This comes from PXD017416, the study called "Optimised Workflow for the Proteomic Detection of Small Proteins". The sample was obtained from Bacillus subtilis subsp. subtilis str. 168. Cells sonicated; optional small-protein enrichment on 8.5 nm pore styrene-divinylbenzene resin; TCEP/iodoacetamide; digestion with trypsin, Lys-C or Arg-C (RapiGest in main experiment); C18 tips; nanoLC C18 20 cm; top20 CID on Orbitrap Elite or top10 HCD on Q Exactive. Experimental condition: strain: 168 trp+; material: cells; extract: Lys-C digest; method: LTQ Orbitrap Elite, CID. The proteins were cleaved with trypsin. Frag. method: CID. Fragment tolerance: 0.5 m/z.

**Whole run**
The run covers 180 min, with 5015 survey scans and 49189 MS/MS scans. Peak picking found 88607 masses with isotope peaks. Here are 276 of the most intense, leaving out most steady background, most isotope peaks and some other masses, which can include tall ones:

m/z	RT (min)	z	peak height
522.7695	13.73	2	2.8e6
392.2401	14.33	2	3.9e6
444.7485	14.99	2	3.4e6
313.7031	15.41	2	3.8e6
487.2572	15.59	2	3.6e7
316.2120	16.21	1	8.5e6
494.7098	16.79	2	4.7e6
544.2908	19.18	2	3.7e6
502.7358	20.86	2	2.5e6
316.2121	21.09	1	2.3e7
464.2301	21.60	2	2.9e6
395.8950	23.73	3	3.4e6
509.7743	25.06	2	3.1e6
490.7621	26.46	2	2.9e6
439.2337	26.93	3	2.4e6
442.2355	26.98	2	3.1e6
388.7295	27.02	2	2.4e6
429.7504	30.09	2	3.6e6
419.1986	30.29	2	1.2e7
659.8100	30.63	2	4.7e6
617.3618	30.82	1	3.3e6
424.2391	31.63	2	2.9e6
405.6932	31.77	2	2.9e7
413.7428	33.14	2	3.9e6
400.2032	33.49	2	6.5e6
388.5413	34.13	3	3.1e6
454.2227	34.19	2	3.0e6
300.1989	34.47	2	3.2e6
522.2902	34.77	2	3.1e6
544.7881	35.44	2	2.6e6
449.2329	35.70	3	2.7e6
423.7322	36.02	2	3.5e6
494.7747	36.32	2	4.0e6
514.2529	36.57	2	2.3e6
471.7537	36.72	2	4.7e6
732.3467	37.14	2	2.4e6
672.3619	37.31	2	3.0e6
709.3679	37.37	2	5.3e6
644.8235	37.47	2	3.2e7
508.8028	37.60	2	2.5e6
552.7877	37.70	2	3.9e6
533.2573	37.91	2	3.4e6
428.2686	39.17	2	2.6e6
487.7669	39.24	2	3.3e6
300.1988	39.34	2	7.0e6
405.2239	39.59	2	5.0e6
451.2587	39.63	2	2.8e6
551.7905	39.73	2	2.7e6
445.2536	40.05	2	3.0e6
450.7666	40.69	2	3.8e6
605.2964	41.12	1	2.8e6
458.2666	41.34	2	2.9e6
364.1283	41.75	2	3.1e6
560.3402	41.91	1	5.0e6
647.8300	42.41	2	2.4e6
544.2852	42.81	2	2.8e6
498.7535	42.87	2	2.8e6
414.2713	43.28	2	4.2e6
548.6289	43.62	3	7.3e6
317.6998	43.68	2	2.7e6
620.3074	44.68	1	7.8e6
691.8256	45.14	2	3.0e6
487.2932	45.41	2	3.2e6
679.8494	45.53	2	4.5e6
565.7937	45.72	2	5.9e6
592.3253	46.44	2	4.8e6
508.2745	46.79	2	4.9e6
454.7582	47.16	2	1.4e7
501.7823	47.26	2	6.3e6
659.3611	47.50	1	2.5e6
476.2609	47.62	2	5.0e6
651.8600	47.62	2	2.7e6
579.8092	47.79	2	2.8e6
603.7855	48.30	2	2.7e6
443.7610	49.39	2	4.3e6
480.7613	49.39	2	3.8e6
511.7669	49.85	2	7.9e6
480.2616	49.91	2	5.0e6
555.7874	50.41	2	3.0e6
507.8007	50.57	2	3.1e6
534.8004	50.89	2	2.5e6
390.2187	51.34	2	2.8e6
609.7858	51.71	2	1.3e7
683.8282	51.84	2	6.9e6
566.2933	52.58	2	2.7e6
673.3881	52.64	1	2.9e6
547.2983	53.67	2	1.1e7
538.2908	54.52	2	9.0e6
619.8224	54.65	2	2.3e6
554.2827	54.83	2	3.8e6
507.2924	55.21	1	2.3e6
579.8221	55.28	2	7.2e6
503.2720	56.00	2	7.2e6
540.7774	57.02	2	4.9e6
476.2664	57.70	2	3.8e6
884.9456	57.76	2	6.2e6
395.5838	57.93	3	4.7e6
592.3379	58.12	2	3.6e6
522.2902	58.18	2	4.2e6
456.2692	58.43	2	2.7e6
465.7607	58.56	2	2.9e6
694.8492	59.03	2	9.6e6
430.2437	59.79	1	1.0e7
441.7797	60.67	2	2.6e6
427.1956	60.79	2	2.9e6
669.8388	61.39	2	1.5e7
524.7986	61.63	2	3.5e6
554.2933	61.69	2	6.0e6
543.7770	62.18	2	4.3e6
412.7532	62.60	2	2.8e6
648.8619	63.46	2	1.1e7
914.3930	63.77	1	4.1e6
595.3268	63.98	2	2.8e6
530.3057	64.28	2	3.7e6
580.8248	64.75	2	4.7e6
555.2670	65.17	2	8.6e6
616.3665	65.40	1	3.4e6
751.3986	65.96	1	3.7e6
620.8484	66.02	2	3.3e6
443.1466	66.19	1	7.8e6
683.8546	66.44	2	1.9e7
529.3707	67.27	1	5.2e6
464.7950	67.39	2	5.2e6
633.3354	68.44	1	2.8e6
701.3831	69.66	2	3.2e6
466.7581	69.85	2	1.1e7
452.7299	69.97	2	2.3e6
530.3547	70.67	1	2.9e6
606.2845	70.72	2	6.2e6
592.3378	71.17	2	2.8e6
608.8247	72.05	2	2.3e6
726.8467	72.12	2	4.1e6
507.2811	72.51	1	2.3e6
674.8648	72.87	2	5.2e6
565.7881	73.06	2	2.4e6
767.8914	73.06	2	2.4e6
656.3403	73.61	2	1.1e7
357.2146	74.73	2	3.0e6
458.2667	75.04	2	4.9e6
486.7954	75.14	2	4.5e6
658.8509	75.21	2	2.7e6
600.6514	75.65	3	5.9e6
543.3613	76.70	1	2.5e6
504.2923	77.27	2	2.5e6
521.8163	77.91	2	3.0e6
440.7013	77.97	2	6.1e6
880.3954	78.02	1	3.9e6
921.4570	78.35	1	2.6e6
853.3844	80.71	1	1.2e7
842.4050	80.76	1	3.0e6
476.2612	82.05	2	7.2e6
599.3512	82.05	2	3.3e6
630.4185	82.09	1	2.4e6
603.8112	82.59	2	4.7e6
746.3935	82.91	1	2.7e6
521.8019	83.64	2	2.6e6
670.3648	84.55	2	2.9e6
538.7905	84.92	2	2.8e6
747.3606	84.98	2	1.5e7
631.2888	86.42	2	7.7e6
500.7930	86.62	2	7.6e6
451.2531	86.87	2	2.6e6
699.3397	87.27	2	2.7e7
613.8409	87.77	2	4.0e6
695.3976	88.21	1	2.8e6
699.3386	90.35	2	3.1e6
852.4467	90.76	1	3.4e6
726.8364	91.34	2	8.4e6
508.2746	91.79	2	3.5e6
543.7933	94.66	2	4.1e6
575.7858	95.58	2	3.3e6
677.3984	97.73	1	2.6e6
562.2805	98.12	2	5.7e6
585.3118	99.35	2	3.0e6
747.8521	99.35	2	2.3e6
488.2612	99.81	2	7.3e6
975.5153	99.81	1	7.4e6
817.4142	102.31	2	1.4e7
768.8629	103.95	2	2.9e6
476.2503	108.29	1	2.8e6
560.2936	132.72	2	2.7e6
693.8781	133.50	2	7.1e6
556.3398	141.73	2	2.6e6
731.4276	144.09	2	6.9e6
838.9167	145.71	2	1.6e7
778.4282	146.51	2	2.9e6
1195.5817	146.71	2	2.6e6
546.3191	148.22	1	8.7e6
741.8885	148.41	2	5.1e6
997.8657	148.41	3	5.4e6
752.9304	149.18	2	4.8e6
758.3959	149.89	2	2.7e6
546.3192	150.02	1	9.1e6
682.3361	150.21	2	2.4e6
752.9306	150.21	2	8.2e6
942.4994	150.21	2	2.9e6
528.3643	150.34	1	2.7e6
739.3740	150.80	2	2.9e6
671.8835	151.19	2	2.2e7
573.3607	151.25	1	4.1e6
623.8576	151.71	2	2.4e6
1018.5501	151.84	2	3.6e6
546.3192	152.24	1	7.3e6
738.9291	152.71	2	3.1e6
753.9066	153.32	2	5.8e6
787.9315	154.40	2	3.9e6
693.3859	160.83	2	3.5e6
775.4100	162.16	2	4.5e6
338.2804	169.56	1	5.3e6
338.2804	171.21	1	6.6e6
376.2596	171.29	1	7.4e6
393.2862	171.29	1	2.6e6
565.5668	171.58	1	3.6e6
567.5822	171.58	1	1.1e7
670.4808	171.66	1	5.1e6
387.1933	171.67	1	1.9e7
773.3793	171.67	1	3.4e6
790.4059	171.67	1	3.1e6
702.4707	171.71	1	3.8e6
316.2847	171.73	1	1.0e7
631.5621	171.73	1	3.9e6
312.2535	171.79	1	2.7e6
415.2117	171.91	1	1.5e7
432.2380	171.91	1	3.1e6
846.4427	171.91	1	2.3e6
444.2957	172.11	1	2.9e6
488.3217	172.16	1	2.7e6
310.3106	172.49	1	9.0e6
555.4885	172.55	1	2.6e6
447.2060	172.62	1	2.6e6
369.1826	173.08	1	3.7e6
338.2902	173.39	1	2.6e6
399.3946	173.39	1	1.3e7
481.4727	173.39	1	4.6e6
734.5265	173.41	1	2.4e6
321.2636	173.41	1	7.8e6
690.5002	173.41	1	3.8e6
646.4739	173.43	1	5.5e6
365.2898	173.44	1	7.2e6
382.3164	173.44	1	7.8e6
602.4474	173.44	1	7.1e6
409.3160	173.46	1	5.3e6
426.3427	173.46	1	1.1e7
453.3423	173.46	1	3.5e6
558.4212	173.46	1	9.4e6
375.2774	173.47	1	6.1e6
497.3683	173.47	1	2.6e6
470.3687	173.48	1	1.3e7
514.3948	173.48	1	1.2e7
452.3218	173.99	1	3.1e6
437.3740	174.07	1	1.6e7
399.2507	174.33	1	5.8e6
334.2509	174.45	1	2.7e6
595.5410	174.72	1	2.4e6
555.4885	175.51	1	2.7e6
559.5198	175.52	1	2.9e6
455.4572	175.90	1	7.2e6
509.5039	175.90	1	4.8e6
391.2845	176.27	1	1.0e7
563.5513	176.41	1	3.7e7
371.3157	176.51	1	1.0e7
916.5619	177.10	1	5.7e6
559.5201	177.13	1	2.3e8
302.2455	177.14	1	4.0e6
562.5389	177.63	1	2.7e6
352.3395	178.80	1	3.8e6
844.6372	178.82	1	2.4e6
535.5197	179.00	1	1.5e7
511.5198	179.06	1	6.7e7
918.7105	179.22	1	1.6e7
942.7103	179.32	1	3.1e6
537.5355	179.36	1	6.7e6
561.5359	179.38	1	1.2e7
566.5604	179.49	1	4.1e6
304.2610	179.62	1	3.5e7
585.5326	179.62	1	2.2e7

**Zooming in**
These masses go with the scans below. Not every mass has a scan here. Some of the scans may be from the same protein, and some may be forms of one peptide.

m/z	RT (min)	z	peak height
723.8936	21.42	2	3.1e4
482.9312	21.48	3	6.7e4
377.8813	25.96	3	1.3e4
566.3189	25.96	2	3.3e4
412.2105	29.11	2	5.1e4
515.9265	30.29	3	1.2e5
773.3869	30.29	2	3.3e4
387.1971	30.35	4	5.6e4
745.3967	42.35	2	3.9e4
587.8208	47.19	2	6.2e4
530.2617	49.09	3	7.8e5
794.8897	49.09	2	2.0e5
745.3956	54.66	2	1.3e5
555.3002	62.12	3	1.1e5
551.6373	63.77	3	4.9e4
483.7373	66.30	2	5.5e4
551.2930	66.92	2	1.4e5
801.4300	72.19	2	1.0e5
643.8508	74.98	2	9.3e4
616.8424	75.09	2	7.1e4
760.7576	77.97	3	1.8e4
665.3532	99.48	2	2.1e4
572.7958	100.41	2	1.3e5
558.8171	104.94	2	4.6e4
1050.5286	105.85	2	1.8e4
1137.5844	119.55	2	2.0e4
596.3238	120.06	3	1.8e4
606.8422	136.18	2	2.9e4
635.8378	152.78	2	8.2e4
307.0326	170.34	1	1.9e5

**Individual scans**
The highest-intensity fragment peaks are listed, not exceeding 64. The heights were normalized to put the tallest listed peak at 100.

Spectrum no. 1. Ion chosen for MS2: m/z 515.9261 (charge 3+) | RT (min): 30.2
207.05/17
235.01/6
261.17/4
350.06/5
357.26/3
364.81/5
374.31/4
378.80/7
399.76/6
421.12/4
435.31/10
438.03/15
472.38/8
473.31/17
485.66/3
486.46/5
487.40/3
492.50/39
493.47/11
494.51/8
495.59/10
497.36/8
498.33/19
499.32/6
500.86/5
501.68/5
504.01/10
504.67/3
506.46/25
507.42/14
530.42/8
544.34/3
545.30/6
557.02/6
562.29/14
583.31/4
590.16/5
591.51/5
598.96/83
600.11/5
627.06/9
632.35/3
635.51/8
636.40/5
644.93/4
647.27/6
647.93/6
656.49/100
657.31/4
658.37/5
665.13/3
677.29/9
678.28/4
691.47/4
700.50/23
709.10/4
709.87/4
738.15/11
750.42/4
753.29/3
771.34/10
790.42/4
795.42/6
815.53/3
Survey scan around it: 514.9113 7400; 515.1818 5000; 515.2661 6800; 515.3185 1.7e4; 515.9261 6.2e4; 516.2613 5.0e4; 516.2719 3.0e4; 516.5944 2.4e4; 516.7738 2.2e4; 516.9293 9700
Sequence: AYDHRILDQSAEK
Match probability: 0.99
Competing matches: none
Annotated peaks: 656.49: y11++, 598.96: y10++, 492.50: y12+++ or b8++, 700.50: b12++, 207.05: a2, 438.03: y11+++, 562.29: y5, 738.15: y12++, 435.31: b7++, 677.29: y6, 627.06: b11-H2O++, 530.42: y9++, 235.01: b2, 350.06: b3, 678.28: y6 iso1, 790.42: y7

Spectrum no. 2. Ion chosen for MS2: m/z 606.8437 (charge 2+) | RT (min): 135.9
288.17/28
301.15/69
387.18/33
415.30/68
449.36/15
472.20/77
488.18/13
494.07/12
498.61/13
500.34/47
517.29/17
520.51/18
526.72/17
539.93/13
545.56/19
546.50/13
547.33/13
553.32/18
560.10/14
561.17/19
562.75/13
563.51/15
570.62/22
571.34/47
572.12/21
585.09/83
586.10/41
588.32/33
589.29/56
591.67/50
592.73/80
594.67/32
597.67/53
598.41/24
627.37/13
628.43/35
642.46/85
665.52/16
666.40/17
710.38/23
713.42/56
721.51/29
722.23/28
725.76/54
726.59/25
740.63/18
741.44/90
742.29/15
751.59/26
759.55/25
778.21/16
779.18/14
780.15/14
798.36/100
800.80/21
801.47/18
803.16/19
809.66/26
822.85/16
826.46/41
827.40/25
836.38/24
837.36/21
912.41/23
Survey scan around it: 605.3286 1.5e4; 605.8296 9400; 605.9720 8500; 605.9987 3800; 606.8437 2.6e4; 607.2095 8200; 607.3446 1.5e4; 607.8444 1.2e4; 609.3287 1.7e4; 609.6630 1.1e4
Sequence: (carb)-MLVIAGLGNPGK
Match probability: 0.85
Competing matches: none
Annotated peaks: 798.36: b8, 741.44: b7, 642.46: y7, 472.20: y5, 301.15: y3, 415.30: y4, 713.42: y8, 597.67: precursor-H2O++, 500.34: b4, 571.34: b5, 826.46: y9, 628.43: b6, 387.18: b3, 288.17: b2, 827.40: y9 iso1, 912.41: b9, 553.32: b5-H2O, 742.29: b7 iso1

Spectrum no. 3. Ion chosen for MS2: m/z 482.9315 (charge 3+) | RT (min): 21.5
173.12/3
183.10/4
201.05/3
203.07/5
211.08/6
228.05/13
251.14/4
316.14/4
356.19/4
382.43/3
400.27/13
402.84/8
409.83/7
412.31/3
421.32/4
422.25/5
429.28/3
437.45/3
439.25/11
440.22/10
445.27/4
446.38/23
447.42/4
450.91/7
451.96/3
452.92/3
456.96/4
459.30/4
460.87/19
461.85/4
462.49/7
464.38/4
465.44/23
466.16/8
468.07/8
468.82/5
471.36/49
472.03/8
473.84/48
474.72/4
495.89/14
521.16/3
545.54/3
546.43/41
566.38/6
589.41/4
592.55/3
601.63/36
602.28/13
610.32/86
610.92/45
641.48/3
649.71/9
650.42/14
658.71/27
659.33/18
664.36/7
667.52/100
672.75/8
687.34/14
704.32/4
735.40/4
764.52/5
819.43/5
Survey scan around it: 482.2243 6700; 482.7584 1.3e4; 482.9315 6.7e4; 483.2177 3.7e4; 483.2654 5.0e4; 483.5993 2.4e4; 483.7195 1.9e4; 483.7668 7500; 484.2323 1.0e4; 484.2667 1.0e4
Sequence: LNQTVSSKEEAIK
Match probability: 0.99
Competing matches: none
Annotated peaks: 667.52: y12++, 610.32: y11++, 546.43: y10++, 446.38: y8++, 495.89: y9++, 228.05: b2, 439.25: b4-H2O, 402.84: y7++, 356.19: b3, 589.41: y5

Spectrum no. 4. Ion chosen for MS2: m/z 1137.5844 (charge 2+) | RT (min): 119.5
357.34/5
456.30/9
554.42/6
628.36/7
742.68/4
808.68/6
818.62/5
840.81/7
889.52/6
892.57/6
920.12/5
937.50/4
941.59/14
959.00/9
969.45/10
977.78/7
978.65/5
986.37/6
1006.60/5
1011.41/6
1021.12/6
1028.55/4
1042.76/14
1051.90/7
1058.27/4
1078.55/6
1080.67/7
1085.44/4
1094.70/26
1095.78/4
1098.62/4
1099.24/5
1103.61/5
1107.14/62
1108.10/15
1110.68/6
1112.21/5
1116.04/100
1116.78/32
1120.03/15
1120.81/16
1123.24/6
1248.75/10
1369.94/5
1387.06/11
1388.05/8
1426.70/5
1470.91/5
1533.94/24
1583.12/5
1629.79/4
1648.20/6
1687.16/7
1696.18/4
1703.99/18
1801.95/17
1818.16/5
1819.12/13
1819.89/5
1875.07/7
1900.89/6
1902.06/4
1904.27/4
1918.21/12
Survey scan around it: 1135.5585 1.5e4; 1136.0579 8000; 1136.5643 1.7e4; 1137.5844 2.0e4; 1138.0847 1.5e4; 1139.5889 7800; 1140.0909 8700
Sequence: (carb)-EGEIVGIFPSGTRTSEDVPLK
Match probability: 0.35
Competing matches: none
Annotated peaks: 1533.94: y14, 1703.99: b16 or y16, 1801.95: b17-NH3, 1042.76: y20-H2O++, 1819.12: b17, 1918.21: b18, 1387.06: y13 or b13, 456.30: y4, 959.00: y18++, 628.36: b6, 1051.90: y20++, 1900.89: b18-NH3, 1470.91: b14-NH3, 357.34: y3, 1902.06: b18-NH3 iso1

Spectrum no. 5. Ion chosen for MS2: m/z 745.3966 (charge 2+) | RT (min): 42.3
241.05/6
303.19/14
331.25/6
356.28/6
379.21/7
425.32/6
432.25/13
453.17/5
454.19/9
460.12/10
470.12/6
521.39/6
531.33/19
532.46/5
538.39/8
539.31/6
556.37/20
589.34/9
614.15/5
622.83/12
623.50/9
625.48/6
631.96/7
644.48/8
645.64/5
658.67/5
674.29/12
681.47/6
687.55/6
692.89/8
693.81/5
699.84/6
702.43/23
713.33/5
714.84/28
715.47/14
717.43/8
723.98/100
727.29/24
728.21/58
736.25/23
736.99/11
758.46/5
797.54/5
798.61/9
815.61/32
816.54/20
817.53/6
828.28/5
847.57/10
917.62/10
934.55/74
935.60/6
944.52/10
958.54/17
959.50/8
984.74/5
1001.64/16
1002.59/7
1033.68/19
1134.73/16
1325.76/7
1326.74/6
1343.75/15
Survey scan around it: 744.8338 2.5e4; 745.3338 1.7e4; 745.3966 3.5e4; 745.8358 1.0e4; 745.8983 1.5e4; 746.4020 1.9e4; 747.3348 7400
Against scan 3, this peptide measures about 43.01 Da heavier. Shared peaks include scan 3's b3 and y5. Moved by the same mass, divided by the ion's charge: that scan's y11++ to 631.96.
Sequence: LNQTVSSK(carb)EEAIK
Match probability: 0.80
Competing matches: none
Annotated peaks: 934.55: y8, 702.43: a7, 556.37: b5, 1033.68: y9, 1134.73: y10, 1343.75: b12, 917.62: y8-NH3, 847.57: y7, 589.34: y5, 538.39: b5-H2O, 631.96: y11++, 1325.76: b12-H2O, 625.48: b6-H2O, 356.28: b3, 935.60: y8 iso1, 331.25: y3

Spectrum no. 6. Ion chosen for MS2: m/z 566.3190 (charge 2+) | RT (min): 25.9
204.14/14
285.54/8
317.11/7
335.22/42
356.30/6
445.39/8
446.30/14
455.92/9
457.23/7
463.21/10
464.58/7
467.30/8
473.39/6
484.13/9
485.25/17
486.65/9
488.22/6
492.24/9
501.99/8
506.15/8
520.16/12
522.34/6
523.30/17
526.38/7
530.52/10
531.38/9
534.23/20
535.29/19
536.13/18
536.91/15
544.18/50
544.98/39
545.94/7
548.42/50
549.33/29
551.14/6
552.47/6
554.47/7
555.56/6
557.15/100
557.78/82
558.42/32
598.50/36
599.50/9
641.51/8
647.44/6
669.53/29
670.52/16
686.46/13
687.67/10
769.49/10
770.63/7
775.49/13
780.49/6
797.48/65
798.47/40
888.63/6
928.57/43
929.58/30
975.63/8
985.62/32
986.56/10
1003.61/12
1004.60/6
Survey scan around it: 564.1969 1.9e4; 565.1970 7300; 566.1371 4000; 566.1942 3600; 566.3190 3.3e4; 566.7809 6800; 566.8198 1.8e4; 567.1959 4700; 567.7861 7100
Sequence: RGAVTIAQMGK
Match probability: 0.99
Competing matches: none
Annotated peaks: 557.15: precursor-H2O++, 797.48: b8, 928.57: b9, 335.22: y3, 798.47: b8 iso1, 598.50: b6, 985.62: b10, 929.58: b9 iso1, 669.53: b7, 534.23: y5, 485.25: b5, 670.52: b7 iso1, 204.14: y2, 446.30: y4-NH3, 986.56: b10 iso1, 463.21: y4, 599.50: b6 iso1, 975.63: y10, 467.30: b5-H2O, 445.39: y4-H2O, 457.23: a5, 317.11: y3-H2O, 647.44: y6, 780.49: b8-NH3, 356.30: a4, 488.22: y10++

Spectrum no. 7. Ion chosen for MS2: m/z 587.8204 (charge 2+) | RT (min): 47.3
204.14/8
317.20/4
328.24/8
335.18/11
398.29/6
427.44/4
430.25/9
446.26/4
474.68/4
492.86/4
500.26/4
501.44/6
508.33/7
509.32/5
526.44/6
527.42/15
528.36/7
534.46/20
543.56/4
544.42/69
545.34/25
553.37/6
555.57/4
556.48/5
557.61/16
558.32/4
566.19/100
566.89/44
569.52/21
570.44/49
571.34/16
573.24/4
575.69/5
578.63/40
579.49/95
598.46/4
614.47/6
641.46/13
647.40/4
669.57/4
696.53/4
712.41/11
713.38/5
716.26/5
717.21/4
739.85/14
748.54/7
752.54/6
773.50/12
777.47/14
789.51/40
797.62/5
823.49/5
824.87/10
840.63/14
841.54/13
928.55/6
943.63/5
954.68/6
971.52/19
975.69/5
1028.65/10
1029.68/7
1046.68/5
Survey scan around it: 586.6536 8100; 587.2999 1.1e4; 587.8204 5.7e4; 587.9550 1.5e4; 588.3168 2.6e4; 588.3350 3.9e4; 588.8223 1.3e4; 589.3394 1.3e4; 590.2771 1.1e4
Relative to scan 6, this peptide measures about 43.00 Da heavier. Recurring here: scan 6's y2, y3, y5, y6 and y10. Shifted by that mass: that scan's b6 to 641.46, b7 to 712.41, b8 to 840.63, b9 to 971.52, b10 to 1028.65.
Sequence: (carb)-RGAVTIAQMGK
Match probability: 0.50
Competing matches: none
Annotated peaks: 578.63: precursor-H2O++, 534.46: y5, 971.52: b9, 840.63: b8, 641.46: b6, 712.41: b7, 335.18: y3, 1028.65: b10, 204.14: y2, 328.24: b3, 1029.68: b10 iso1, 748.54: y7, 954.68: b9-NH3, 823.49: b8-NH3, 975.69: y10, 943.63: a9, 713.38: b7 iso1, 427.44: b4, 317.20: y3-H2O, 647.40: y6, 446.26: y4-NH3

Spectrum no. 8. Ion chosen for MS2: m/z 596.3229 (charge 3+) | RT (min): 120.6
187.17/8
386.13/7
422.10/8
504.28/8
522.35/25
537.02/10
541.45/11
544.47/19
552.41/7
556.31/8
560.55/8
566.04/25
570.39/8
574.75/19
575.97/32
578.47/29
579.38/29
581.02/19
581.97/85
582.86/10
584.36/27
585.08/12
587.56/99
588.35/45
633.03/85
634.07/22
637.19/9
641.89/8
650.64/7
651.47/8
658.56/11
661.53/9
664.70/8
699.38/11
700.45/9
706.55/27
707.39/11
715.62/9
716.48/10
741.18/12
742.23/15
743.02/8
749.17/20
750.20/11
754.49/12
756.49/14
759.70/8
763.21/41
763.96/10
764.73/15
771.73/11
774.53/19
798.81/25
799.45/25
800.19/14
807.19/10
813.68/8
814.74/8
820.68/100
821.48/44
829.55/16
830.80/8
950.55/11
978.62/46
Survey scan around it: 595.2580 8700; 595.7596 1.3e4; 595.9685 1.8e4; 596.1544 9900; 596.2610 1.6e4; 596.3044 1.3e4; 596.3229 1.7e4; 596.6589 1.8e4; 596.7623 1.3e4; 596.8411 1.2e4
Sequence: (carb)-ERLAAMTEALNQRIK
Match probability: 0.25
Competing matches: none
Annotated peaks: 820.68: b14++, 584.36: b5, 544.47: y4, 764.73: b13++, 754.49: y6-NH3, 658.56: y5, 537.02: y9++, 422.10: y7++, 556.31: b10-H2O++ or a5, 386.13: y6++

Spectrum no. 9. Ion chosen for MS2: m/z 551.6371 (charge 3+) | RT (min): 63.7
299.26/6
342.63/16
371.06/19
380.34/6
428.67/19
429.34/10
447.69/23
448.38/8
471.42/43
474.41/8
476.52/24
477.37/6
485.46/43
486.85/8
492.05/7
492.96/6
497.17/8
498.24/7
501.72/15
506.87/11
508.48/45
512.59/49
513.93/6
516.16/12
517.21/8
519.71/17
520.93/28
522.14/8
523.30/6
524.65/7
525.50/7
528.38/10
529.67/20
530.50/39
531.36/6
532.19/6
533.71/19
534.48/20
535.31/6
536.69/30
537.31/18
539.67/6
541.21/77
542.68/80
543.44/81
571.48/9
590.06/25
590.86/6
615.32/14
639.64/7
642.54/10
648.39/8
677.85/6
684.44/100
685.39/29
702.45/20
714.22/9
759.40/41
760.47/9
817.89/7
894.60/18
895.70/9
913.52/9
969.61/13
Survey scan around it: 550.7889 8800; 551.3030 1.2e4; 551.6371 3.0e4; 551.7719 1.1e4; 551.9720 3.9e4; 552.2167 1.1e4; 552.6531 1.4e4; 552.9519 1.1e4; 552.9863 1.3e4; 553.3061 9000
Sequence: (cam)-RSGASVSGPIPLPTEK
Match probability: 0.65
Competing matches: none
Annotated peaks: 684.44: y6, 485.46: b10++, 759.40: b8, 476.52: y9++ or b10-H2O++, 447.69: y8++, 702.45: b7, 428.67: b9++, 533.71: b11++, 894.60: y8, 519.71: y10++, 615.32: b6, 969.61: b10, 516.16: b5, 429.34: b4, 895.70: y8 iso1, 760.47: b8 iso1, 648.39: y13++, 474.41: y4, 380.34: b8++

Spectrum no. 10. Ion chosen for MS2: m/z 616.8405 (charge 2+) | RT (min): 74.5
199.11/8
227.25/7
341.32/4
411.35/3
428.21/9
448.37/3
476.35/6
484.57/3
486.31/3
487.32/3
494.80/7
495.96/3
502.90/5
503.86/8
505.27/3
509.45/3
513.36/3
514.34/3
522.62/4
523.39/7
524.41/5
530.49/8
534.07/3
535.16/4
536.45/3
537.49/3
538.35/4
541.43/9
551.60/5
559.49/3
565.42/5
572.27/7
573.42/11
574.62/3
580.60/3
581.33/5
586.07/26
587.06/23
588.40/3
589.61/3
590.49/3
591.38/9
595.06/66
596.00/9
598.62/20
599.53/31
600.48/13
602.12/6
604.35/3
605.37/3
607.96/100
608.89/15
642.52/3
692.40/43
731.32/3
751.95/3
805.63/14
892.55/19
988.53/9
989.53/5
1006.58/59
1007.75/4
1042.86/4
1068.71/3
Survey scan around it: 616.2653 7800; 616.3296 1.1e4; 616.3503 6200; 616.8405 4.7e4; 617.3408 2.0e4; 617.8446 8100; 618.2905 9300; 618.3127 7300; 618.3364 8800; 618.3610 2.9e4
Sequence: LLNSLTDESLK
Match probability: 0.99
Competing matches: none
Annotated peaks: 607.96: precursor-H2O++, 1006.58: y9, 692.40: y6, 892.55: y8, 805.63: y7, 573.42: y5-H2O, 541.43: b5, 988.53: y9-H2O, 428.21: b4, 591.38: y5, 503.86: y9++, 227.25: b2, 523.39: b5-H2O, 476.35: y4, 341.32: b3, 1007.75: y9 iso1, 642.52: b6, 411.35: b4-NH3, 1068.71: b10-H2O

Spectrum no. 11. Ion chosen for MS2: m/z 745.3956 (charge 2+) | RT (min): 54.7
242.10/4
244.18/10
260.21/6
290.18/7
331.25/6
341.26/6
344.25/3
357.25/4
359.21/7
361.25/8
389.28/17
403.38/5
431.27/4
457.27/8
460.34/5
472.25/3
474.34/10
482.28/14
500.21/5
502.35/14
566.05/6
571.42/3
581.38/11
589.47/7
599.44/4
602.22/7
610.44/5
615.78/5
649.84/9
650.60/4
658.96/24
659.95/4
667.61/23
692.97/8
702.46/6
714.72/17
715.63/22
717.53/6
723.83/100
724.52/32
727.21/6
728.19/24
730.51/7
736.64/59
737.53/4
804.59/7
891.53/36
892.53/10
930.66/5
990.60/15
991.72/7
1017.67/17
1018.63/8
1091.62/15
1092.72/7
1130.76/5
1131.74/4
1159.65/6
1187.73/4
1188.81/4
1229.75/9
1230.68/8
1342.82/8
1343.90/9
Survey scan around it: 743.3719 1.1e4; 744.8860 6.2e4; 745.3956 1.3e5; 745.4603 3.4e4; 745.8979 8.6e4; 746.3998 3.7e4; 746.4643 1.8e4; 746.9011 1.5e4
Relative to scan 3, this peptide measures about 43.00 Da heavier. Shared peaks include that scan's y5, y11++ and y12++.
Sequence: (carb)-LNQTVSSKEEAIK
Match probability: 0.85
Competing matches: none
Annotated peaks: 736.64: precursor-H2O++, 891.53: y8, 667.61: y12++, 1091.62: y10, 990.60: y9, 482.28: b4-H2O, 581.38: b5-H2O, 892.53: y8 iso1, 1343.90: b12, 1230.68: b11, 1092.72: y10 iso1, 991.72: y9 iso1, 804.59: y7, 589.47: y5, 1159.65: b10, 331.25: y3, 260.21: y2, 717.53: y6, 500.21: b4, 460.34: y4, 610.44: y11++, 599.44: b5, 472.25: a4

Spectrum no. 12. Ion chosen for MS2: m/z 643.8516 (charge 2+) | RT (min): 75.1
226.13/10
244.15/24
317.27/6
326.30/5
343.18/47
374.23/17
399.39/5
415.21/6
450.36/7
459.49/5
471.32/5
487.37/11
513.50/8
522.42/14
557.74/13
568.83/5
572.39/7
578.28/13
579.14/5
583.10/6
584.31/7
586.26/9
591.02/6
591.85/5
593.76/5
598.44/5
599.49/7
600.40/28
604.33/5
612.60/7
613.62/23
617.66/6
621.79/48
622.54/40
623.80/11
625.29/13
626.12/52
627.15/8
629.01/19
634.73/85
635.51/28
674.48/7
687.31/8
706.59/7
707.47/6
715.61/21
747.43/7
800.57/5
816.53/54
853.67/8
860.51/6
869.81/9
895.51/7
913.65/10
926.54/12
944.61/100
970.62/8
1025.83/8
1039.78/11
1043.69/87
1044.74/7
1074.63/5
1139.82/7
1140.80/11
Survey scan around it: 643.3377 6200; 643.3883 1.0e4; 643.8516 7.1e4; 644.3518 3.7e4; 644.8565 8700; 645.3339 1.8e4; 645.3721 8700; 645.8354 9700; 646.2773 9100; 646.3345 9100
Sequence: NEVQTDLIGGIK
Match probability: 0.99
Competing matches: none
Annotated peaks: 944.61: y9, 1043.69: y10, 634.73: precursor-H2O++, 816.53: y8, 343.18: b3, 600.40: y6, 244.15: b2, 715.61: y7, 374.23: y4, 522.42: y10++, 926.54: y9-H2O, 487.37: y5, 226.13: b2-H2O, 913.65: b8, 687.31: b6, 970.62: b9, 1044.74: y10 iso1, 895.51: b8-H2O, 572.39: b5, 317.27: y3, 471.32: b4, 800.57: b7, 326.30: b3-NH3

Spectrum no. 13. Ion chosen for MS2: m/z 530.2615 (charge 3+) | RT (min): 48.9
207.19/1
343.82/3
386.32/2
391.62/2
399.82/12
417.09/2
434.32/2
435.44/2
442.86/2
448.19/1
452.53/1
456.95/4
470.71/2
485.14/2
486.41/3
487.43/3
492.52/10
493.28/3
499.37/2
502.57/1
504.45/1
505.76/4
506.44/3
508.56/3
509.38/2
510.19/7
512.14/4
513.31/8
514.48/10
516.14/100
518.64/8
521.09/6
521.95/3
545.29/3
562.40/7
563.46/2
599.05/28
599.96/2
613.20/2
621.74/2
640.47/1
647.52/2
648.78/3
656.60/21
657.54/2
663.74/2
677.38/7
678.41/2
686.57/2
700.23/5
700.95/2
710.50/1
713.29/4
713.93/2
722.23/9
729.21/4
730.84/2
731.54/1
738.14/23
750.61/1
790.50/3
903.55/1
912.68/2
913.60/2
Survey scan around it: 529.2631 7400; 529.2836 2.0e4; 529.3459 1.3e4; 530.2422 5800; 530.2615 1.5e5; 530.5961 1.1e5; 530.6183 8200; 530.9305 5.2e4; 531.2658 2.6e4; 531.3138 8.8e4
Compared with scan 1, the neutral mass is about 43.01 Da heavier. Shared peaks include that scan's y5, y6, y7, y10++, y11++ and y12++. Moved by the same mass, divided by the ion's charge: scan 1's b7++ to 456.95, b12++ to 722.23.
Sequence: (carb)-AYDHRILDQSAEK
Match probability: 0.85
Competing matches: none
Annotated peaks: 599.05: y10++, 738.14: y12++, 656.60: y11++, 399.82: y10+++, 492.52: y12+++, 514.48: b8++, 722.23: b12++, 562.40: y5, 677.38: y6, 456.95: b7++, 545.29: y5-NH3, 790.50: y7, 343.82: b5++, 563.46: y5 iso1, 434.32: y4, 678.41: y6 iso1

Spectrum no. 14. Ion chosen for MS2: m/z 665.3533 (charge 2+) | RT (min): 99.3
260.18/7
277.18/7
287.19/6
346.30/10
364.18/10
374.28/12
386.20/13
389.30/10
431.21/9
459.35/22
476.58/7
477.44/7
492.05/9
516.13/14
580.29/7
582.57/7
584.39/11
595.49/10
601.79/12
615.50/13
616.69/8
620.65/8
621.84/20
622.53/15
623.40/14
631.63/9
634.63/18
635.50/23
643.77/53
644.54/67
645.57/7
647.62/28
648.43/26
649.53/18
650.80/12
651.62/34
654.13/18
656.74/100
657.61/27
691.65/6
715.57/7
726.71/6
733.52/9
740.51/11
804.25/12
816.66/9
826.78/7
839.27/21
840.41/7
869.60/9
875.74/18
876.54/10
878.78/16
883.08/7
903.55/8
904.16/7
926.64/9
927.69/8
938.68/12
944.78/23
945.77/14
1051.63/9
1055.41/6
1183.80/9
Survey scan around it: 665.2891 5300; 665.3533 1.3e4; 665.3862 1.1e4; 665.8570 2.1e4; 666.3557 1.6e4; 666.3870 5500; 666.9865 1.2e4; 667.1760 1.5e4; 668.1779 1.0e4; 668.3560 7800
Compared with scan 12, this peptide measures about 43.00 Da heavier. Recurring here: scan 12's y4, y7, y8 and y9. Moved by the same mass: that scan's b2 to 287.19, b3 to 386.20, b5 to 615.50.
Sequence: (carb)-NEVQTDLIGGIK
Match probability: 0.85
Competing matches: none
Annotated peaks: 656.74: precursor-H2O++, 944.78: y9, 945.77: y9 iso1, 386.20: b3, 615.50: b5, 374.28: y4, 938.68: b8-H2O, 1183.80: b11, 926.64: y9-H2O, 816.66: y8, 715.57: y7, 260.18: y2, 582.57: y6-H2O, 287.19: b2

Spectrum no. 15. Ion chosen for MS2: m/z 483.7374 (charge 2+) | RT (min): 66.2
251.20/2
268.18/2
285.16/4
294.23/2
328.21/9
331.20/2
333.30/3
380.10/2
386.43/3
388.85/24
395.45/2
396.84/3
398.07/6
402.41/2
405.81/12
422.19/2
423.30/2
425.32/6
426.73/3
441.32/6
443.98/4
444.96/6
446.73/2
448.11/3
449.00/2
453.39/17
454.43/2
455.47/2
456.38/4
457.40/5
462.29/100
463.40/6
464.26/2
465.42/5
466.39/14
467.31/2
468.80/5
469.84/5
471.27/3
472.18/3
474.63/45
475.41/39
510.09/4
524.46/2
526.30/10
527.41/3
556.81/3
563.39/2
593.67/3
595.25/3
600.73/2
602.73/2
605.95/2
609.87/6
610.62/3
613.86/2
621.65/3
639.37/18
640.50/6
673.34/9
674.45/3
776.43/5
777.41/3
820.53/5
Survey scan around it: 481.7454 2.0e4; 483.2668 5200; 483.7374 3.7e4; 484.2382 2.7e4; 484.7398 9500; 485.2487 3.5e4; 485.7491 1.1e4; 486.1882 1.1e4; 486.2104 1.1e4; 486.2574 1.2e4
Sequence: (carb)-FHLTYDK
Match probability: 0.85
Competing matches: none
Annotated peaks: 474.63: precursor-H2O++, 388.85: y6++, 639.37: y5, 526.30: y4, 328.21: b2, 425.32: y3, 640.50: y5 iso1, 441.32: b3, 820.53: b6, 776.43: y6, 527.41: y4 iso1

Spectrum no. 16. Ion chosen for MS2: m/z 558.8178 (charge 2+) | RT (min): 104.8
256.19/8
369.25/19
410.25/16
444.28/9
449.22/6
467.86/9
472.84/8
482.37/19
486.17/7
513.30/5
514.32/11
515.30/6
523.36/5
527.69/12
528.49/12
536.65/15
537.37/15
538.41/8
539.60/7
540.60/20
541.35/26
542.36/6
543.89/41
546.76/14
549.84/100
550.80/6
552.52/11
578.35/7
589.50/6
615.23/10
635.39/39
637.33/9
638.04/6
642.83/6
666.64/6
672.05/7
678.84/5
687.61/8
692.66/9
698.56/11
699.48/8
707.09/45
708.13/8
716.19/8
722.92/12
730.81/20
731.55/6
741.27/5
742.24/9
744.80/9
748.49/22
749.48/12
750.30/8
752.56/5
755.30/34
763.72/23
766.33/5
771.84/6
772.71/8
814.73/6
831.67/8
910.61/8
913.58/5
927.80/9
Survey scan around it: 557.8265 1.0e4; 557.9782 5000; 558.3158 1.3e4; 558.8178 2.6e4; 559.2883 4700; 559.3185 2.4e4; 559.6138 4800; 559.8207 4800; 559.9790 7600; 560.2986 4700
Sequence: (carb)-VLIIGESGTGK
Match probability: 0.85
Competing matches: none
Annotated peaks: 549.84: precursor-H2O++, 635.39: y7, 755.30: b7, 748.49: y8, 369.25: b3, 482.37: b4, 749.48: y8 iso1, 256.19: b2, 578.35: y6, 449.22: y5, 913.58: b9

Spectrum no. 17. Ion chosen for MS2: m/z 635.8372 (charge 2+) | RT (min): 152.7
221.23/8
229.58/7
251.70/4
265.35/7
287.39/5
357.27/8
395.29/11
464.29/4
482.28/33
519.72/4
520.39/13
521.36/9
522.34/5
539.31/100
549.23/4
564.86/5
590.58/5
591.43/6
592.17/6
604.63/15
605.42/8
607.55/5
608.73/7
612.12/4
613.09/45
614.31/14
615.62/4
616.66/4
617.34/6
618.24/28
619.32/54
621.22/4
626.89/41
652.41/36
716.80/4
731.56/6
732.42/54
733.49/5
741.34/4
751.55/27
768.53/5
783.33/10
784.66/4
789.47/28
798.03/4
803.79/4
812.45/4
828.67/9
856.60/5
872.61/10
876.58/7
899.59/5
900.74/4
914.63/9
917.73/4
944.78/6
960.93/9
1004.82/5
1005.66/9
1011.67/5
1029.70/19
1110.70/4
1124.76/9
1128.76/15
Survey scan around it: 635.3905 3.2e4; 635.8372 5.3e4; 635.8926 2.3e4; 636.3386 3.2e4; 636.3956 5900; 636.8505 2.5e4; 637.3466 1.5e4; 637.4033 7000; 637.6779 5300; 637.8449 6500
Sequence: (carb)-VVDYVLGSFTK
Match probability: 0.90
Competing matches: none
Annotated peaks: 539.31: y5, 619.32: b5, 732.42: b6, 626.89: precursor-H2O++, 652.41: y6, 482.28: y4, 789.47: b7, 751.55: y7, 1029.70: y9, 1128.76: y10, 520.39: b4, 395.29: y3, 1124.76: b10, 1005.66: b9-H2O, 914.63: y8, 357.27: b3, 876.58: b8, 1011.67: y9-H2O, 564.86: y10++, 464.29: y4-H2O, 1110.70: y10-H2O

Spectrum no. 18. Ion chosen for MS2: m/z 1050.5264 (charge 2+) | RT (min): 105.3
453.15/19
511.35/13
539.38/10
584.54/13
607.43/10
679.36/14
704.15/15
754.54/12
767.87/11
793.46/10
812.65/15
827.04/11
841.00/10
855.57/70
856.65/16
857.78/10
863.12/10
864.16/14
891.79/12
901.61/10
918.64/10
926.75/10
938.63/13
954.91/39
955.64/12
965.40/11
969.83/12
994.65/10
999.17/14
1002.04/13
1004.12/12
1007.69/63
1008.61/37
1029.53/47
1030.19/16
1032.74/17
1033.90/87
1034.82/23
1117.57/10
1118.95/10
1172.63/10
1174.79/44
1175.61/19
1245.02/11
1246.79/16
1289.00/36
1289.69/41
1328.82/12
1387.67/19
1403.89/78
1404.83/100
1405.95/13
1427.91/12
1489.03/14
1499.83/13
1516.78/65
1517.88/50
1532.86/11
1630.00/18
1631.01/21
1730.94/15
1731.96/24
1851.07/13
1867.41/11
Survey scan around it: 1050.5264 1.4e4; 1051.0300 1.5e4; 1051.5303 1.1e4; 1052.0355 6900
Sequence: LAGQTLIDNGYVTEDYISK
Match probability: 0.99
Competing matches: none
Annotated peaks: 1403.89: y12, 855.57: y7, 1516.78: y13, 1517.88: y13 iso1, 1174.79: y10, 954.91: y8, 1289.00: y11, 1631.01: y14 iso1, 1175.61: y10 iso1, 1630.00: y14, 856.65: y7 iso1, 812.65: b8, 1730.94: y15, 584.54: b6, 1499.83: y13-NH3, 1328.82: b13-H2O, 754.54: y6, 607.43: y5-H2O, 1117.57: y9, 926.75: b9

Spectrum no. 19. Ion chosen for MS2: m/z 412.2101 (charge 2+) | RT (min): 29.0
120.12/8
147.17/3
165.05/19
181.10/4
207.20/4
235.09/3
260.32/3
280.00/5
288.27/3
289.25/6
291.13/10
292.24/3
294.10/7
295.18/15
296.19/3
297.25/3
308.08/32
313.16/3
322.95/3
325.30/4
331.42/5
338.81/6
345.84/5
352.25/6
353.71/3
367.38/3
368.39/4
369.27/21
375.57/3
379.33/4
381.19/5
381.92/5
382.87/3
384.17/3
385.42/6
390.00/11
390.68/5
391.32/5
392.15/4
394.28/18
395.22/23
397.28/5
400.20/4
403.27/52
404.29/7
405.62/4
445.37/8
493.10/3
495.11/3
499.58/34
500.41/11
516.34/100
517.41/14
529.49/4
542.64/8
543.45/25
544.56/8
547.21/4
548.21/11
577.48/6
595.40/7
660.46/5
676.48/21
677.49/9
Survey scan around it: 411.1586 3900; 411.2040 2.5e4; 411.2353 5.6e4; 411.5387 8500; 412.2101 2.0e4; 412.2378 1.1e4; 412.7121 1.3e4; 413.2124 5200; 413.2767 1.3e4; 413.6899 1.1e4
Sequence: FC(cam)ANALK
Match probability: 0.99
Competing matches: none
Annotated peaks: 516.34: y5, 403.27: precursor-H2O++, 308.08: b2, 676.48: y6, 517.41: y5 iso1, 445.37: y4, 331.42: y3, 660.46: b6-NH3, 379.33: b3, 547.21: b5-NH3, 147.17: y1, 260.32: y2

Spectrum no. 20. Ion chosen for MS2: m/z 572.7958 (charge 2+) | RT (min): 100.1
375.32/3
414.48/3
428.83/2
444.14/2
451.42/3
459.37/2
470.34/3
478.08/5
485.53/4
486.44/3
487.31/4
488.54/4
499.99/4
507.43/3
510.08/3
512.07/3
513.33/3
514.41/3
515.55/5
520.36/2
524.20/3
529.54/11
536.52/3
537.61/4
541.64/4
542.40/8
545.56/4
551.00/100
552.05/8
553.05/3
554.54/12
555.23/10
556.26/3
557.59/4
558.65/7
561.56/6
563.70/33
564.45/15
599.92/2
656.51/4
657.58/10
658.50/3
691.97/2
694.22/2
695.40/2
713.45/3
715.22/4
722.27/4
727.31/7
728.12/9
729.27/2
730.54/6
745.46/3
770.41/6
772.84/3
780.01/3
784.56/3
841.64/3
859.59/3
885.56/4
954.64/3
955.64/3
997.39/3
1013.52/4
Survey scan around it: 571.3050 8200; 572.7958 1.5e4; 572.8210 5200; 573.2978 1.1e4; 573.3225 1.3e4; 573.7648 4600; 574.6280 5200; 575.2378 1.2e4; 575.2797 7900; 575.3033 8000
Sequence: (carb)-ELENKLDQL
Match probability: 0.90
Competing matches: none
Annotated peaks: 563.70: precursor-H2O++, 529.54: b4, 657.58: b5, 730.54: y6, 488.54: y4, 885.56: b7, 841.64: y7-H2O, 658.50: b5 iso1, 859.59: y7, 375.32: y3

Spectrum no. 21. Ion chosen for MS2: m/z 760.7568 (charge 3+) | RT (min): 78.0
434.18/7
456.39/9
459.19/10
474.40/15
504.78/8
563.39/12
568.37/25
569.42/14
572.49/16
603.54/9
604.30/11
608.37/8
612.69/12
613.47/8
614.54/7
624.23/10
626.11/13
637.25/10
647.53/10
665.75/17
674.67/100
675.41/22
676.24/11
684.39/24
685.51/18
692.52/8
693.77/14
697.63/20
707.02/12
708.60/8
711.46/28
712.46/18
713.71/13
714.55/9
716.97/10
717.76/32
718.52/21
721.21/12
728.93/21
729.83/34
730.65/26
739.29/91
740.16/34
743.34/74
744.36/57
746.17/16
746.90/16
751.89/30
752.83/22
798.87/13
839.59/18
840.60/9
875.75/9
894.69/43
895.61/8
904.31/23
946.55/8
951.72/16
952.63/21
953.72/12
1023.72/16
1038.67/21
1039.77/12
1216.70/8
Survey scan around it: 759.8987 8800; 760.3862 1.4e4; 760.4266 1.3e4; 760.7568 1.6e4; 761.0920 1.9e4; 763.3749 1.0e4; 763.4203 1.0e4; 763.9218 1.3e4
Sequence: (carb)-IVETAKRSGASVSGPIPLPTEK
Match probability: 0.25
Competing matches: IVETAK(carb)RSGASVSGPIPLPTEK, 0.10
Annotated peaks for the first candidate: 894.69: y8, 684.39: y6, 904.31: b18++, 952.63: b19++, 1038.67: y10, 665.75: b13++, 572.49: b11++, 951.72: y9, 474.40: y4, 798.87: y16++ or b16++, 1039.77: y10 iso1, 895.61: y8 iso1

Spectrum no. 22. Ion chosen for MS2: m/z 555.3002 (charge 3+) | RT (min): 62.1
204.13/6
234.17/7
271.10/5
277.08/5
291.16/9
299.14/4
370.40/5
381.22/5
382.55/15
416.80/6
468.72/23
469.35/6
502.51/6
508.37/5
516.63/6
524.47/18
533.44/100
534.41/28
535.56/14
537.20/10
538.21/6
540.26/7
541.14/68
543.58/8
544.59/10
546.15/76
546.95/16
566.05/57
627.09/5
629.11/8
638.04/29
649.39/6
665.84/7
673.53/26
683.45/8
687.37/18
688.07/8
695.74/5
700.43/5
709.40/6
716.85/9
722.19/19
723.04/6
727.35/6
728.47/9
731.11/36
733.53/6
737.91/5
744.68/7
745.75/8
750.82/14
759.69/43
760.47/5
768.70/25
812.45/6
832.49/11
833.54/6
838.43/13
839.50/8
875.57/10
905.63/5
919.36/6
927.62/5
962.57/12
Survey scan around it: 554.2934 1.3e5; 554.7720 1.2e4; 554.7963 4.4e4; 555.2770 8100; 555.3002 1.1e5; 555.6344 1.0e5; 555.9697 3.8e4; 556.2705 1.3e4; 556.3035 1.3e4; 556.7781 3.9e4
Sequence: (carb)-VRIGNRIYDGSVSGK
Match probability: 0.80
Competing matches: none
Annotated peaks: 541.14: y10++, 566.05: b9++, 759.69: b14++, 731.11: b13++, 638.04: b11++, 687.37: b12++, 291.16: y3, 683.45: y13++, 812.45: y8, 204.13: y2, 469.35: b4, 649.39: y7, 627.09: y12++, 271.10: a2, 299.14: b2

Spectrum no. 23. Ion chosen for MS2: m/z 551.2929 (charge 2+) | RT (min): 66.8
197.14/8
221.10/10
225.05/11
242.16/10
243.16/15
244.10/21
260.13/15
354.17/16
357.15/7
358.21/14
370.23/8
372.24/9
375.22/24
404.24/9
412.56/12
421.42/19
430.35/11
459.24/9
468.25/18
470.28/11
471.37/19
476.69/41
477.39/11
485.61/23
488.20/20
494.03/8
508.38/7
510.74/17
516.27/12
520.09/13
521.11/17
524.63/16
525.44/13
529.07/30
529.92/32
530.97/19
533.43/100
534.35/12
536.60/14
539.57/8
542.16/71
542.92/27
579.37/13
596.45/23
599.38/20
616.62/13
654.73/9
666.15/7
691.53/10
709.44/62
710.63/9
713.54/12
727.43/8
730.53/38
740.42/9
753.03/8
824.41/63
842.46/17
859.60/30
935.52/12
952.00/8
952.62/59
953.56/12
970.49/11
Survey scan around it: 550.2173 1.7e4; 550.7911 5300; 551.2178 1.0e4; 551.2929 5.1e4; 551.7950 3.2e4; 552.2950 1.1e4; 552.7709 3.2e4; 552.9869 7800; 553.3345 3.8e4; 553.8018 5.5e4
Relative to scan 20, this peptide measures about 43.01 Da lighter. Shared peaks include scan 20's y3, y4, y6 and y7. Moved by the same mass: that scan's b7 to 842.46.
Sequence: ELENKLDQL
Match probability: 0.99
Competing matches: none
Annotated peaks: 542.16: precursor-H2O++, 824.41: b7-H2O, 709.44: b6-H2O, 952.62: b8-H2O, 730.53: y6, 859.60: y7, 375.22: y3, 599.38: y5-NH3, 488.20: y4, 468.25: b4-H2O, 842.46: b7, 354.17: b3-H2O, 243.16: b2, 260.13: y2, 358.21: y3-NH3, 953.56: b8-H2O iso1, 970.49: b8, 470.28: y4-H2O, 430.35: y7++, 225.05: b2-H2O, 242.16: y2-H2O, 372.24: b3, 710.63: b6-H2O iso1, 727.43: b6, 357.15: y3-H2O

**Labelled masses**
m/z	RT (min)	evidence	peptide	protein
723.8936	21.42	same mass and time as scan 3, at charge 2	LNQTVSSKEEAIK	mtlF
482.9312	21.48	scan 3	LNQTVSSKEEAIK	mtlF
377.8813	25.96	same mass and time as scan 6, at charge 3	RGAVTIAQMGK	plsC
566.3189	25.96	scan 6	RGAVTIAQMGK	plsC
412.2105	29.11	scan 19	FC(cam)ANALK	plsC
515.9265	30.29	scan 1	AYDHRILDQSAEK	rpsJ
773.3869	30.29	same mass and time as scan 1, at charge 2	AYDHRILDQSAEK	rpsJ
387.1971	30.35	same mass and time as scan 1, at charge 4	AYDHRILDQSAEK	rpsJ
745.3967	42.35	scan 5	LNQTVSSK(carb)EEAIK (uncertain)	mtlF, if the peptide is right
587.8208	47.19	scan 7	(carb)-RGAVTIAQMGK (uncertain)	plsC, if the peptide is right
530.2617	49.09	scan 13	(carb)-AYDHRILDQSAEK	rpsJ
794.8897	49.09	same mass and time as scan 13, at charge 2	(carb)-AYDHRILDQSAEK	rpsJ
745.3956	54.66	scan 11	(carb)-LNQTVSSKEEAIK	mtlF
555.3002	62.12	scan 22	(carb)-VRIGNRIYDGSVSGK (uncertain)	atpH, if the peptide is right
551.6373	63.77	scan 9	(cam)-RSGASVSGPIPLPTEK (uncertain)	rpsJ, if the peptide is right
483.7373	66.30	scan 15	(carb)-FHLTYDK	sunT
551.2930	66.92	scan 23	ELENKLDQL	plsC
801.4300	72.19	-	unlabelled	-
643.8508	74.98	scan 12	NEVQTDLIGGIK	atpH
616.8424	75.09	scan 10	LLNSLTDESLK	yrdA
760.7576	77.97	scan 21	(carb)-IVETAKRSGASVSGPIPLPTEK (only a guess)	rpsJ, if the peptide is right
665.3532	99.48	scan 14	(carb)-NEVQTDLIGGIK	atpH
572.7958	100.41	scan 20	(carb)-ELENKLDQL	plsC
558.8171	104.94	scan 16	(carb)-VLIIGESGTGK	sunT
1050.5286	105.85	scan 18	LAGQTLIDNGYVTEDYISK	mtlF
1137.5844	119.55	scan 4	(carb)-EGEIVGIFPSGTRTSEDVPLK (only a guess)	plsC, if the peptide is right
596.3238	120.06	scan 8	(carb)-ERLAAMTEALNQRIK (only a guess)	plsC, if the peptide is right
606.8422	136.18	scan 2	(carb)-MLVIAGLGNPGK	pth
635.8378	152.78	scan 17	(carb)-VVDYVLGSFTK	pth
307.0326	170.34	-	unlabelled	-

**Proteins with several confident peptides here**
- Scans 2 and 17: 2 peptides of Peptidyl-tRNA hydrolase (pth, P37470). These scans cover residues 1-12 and 142-152 of its 188 residues.
- Scans 3, 11 and 18: 2 peptides of Mannitol-specific phosphotransferase enzyme IIA component (mtlF, C0H3V2). These scans cover residues 11-42 of its 143 residues. Scan 5 may belong here too.
- Scans 6, 19, 20 and 23: 3 peptides of 1-acyl-sn-glycerol-3-phosphate acyltransferase (plsC, O07584). These scans cover residues 4-10, 123-133 and 191-199 of its 199 residues. Scans 4, 7 and 8 may belong here too.
- Scans 15 and 16: 2 peptides of SPbeta prophage-derived sublancin-168-processing and transport ATP-binding protein SunT (sunT, P68579). These scans cover residues 370-376 and 512-522 of its 705 residues.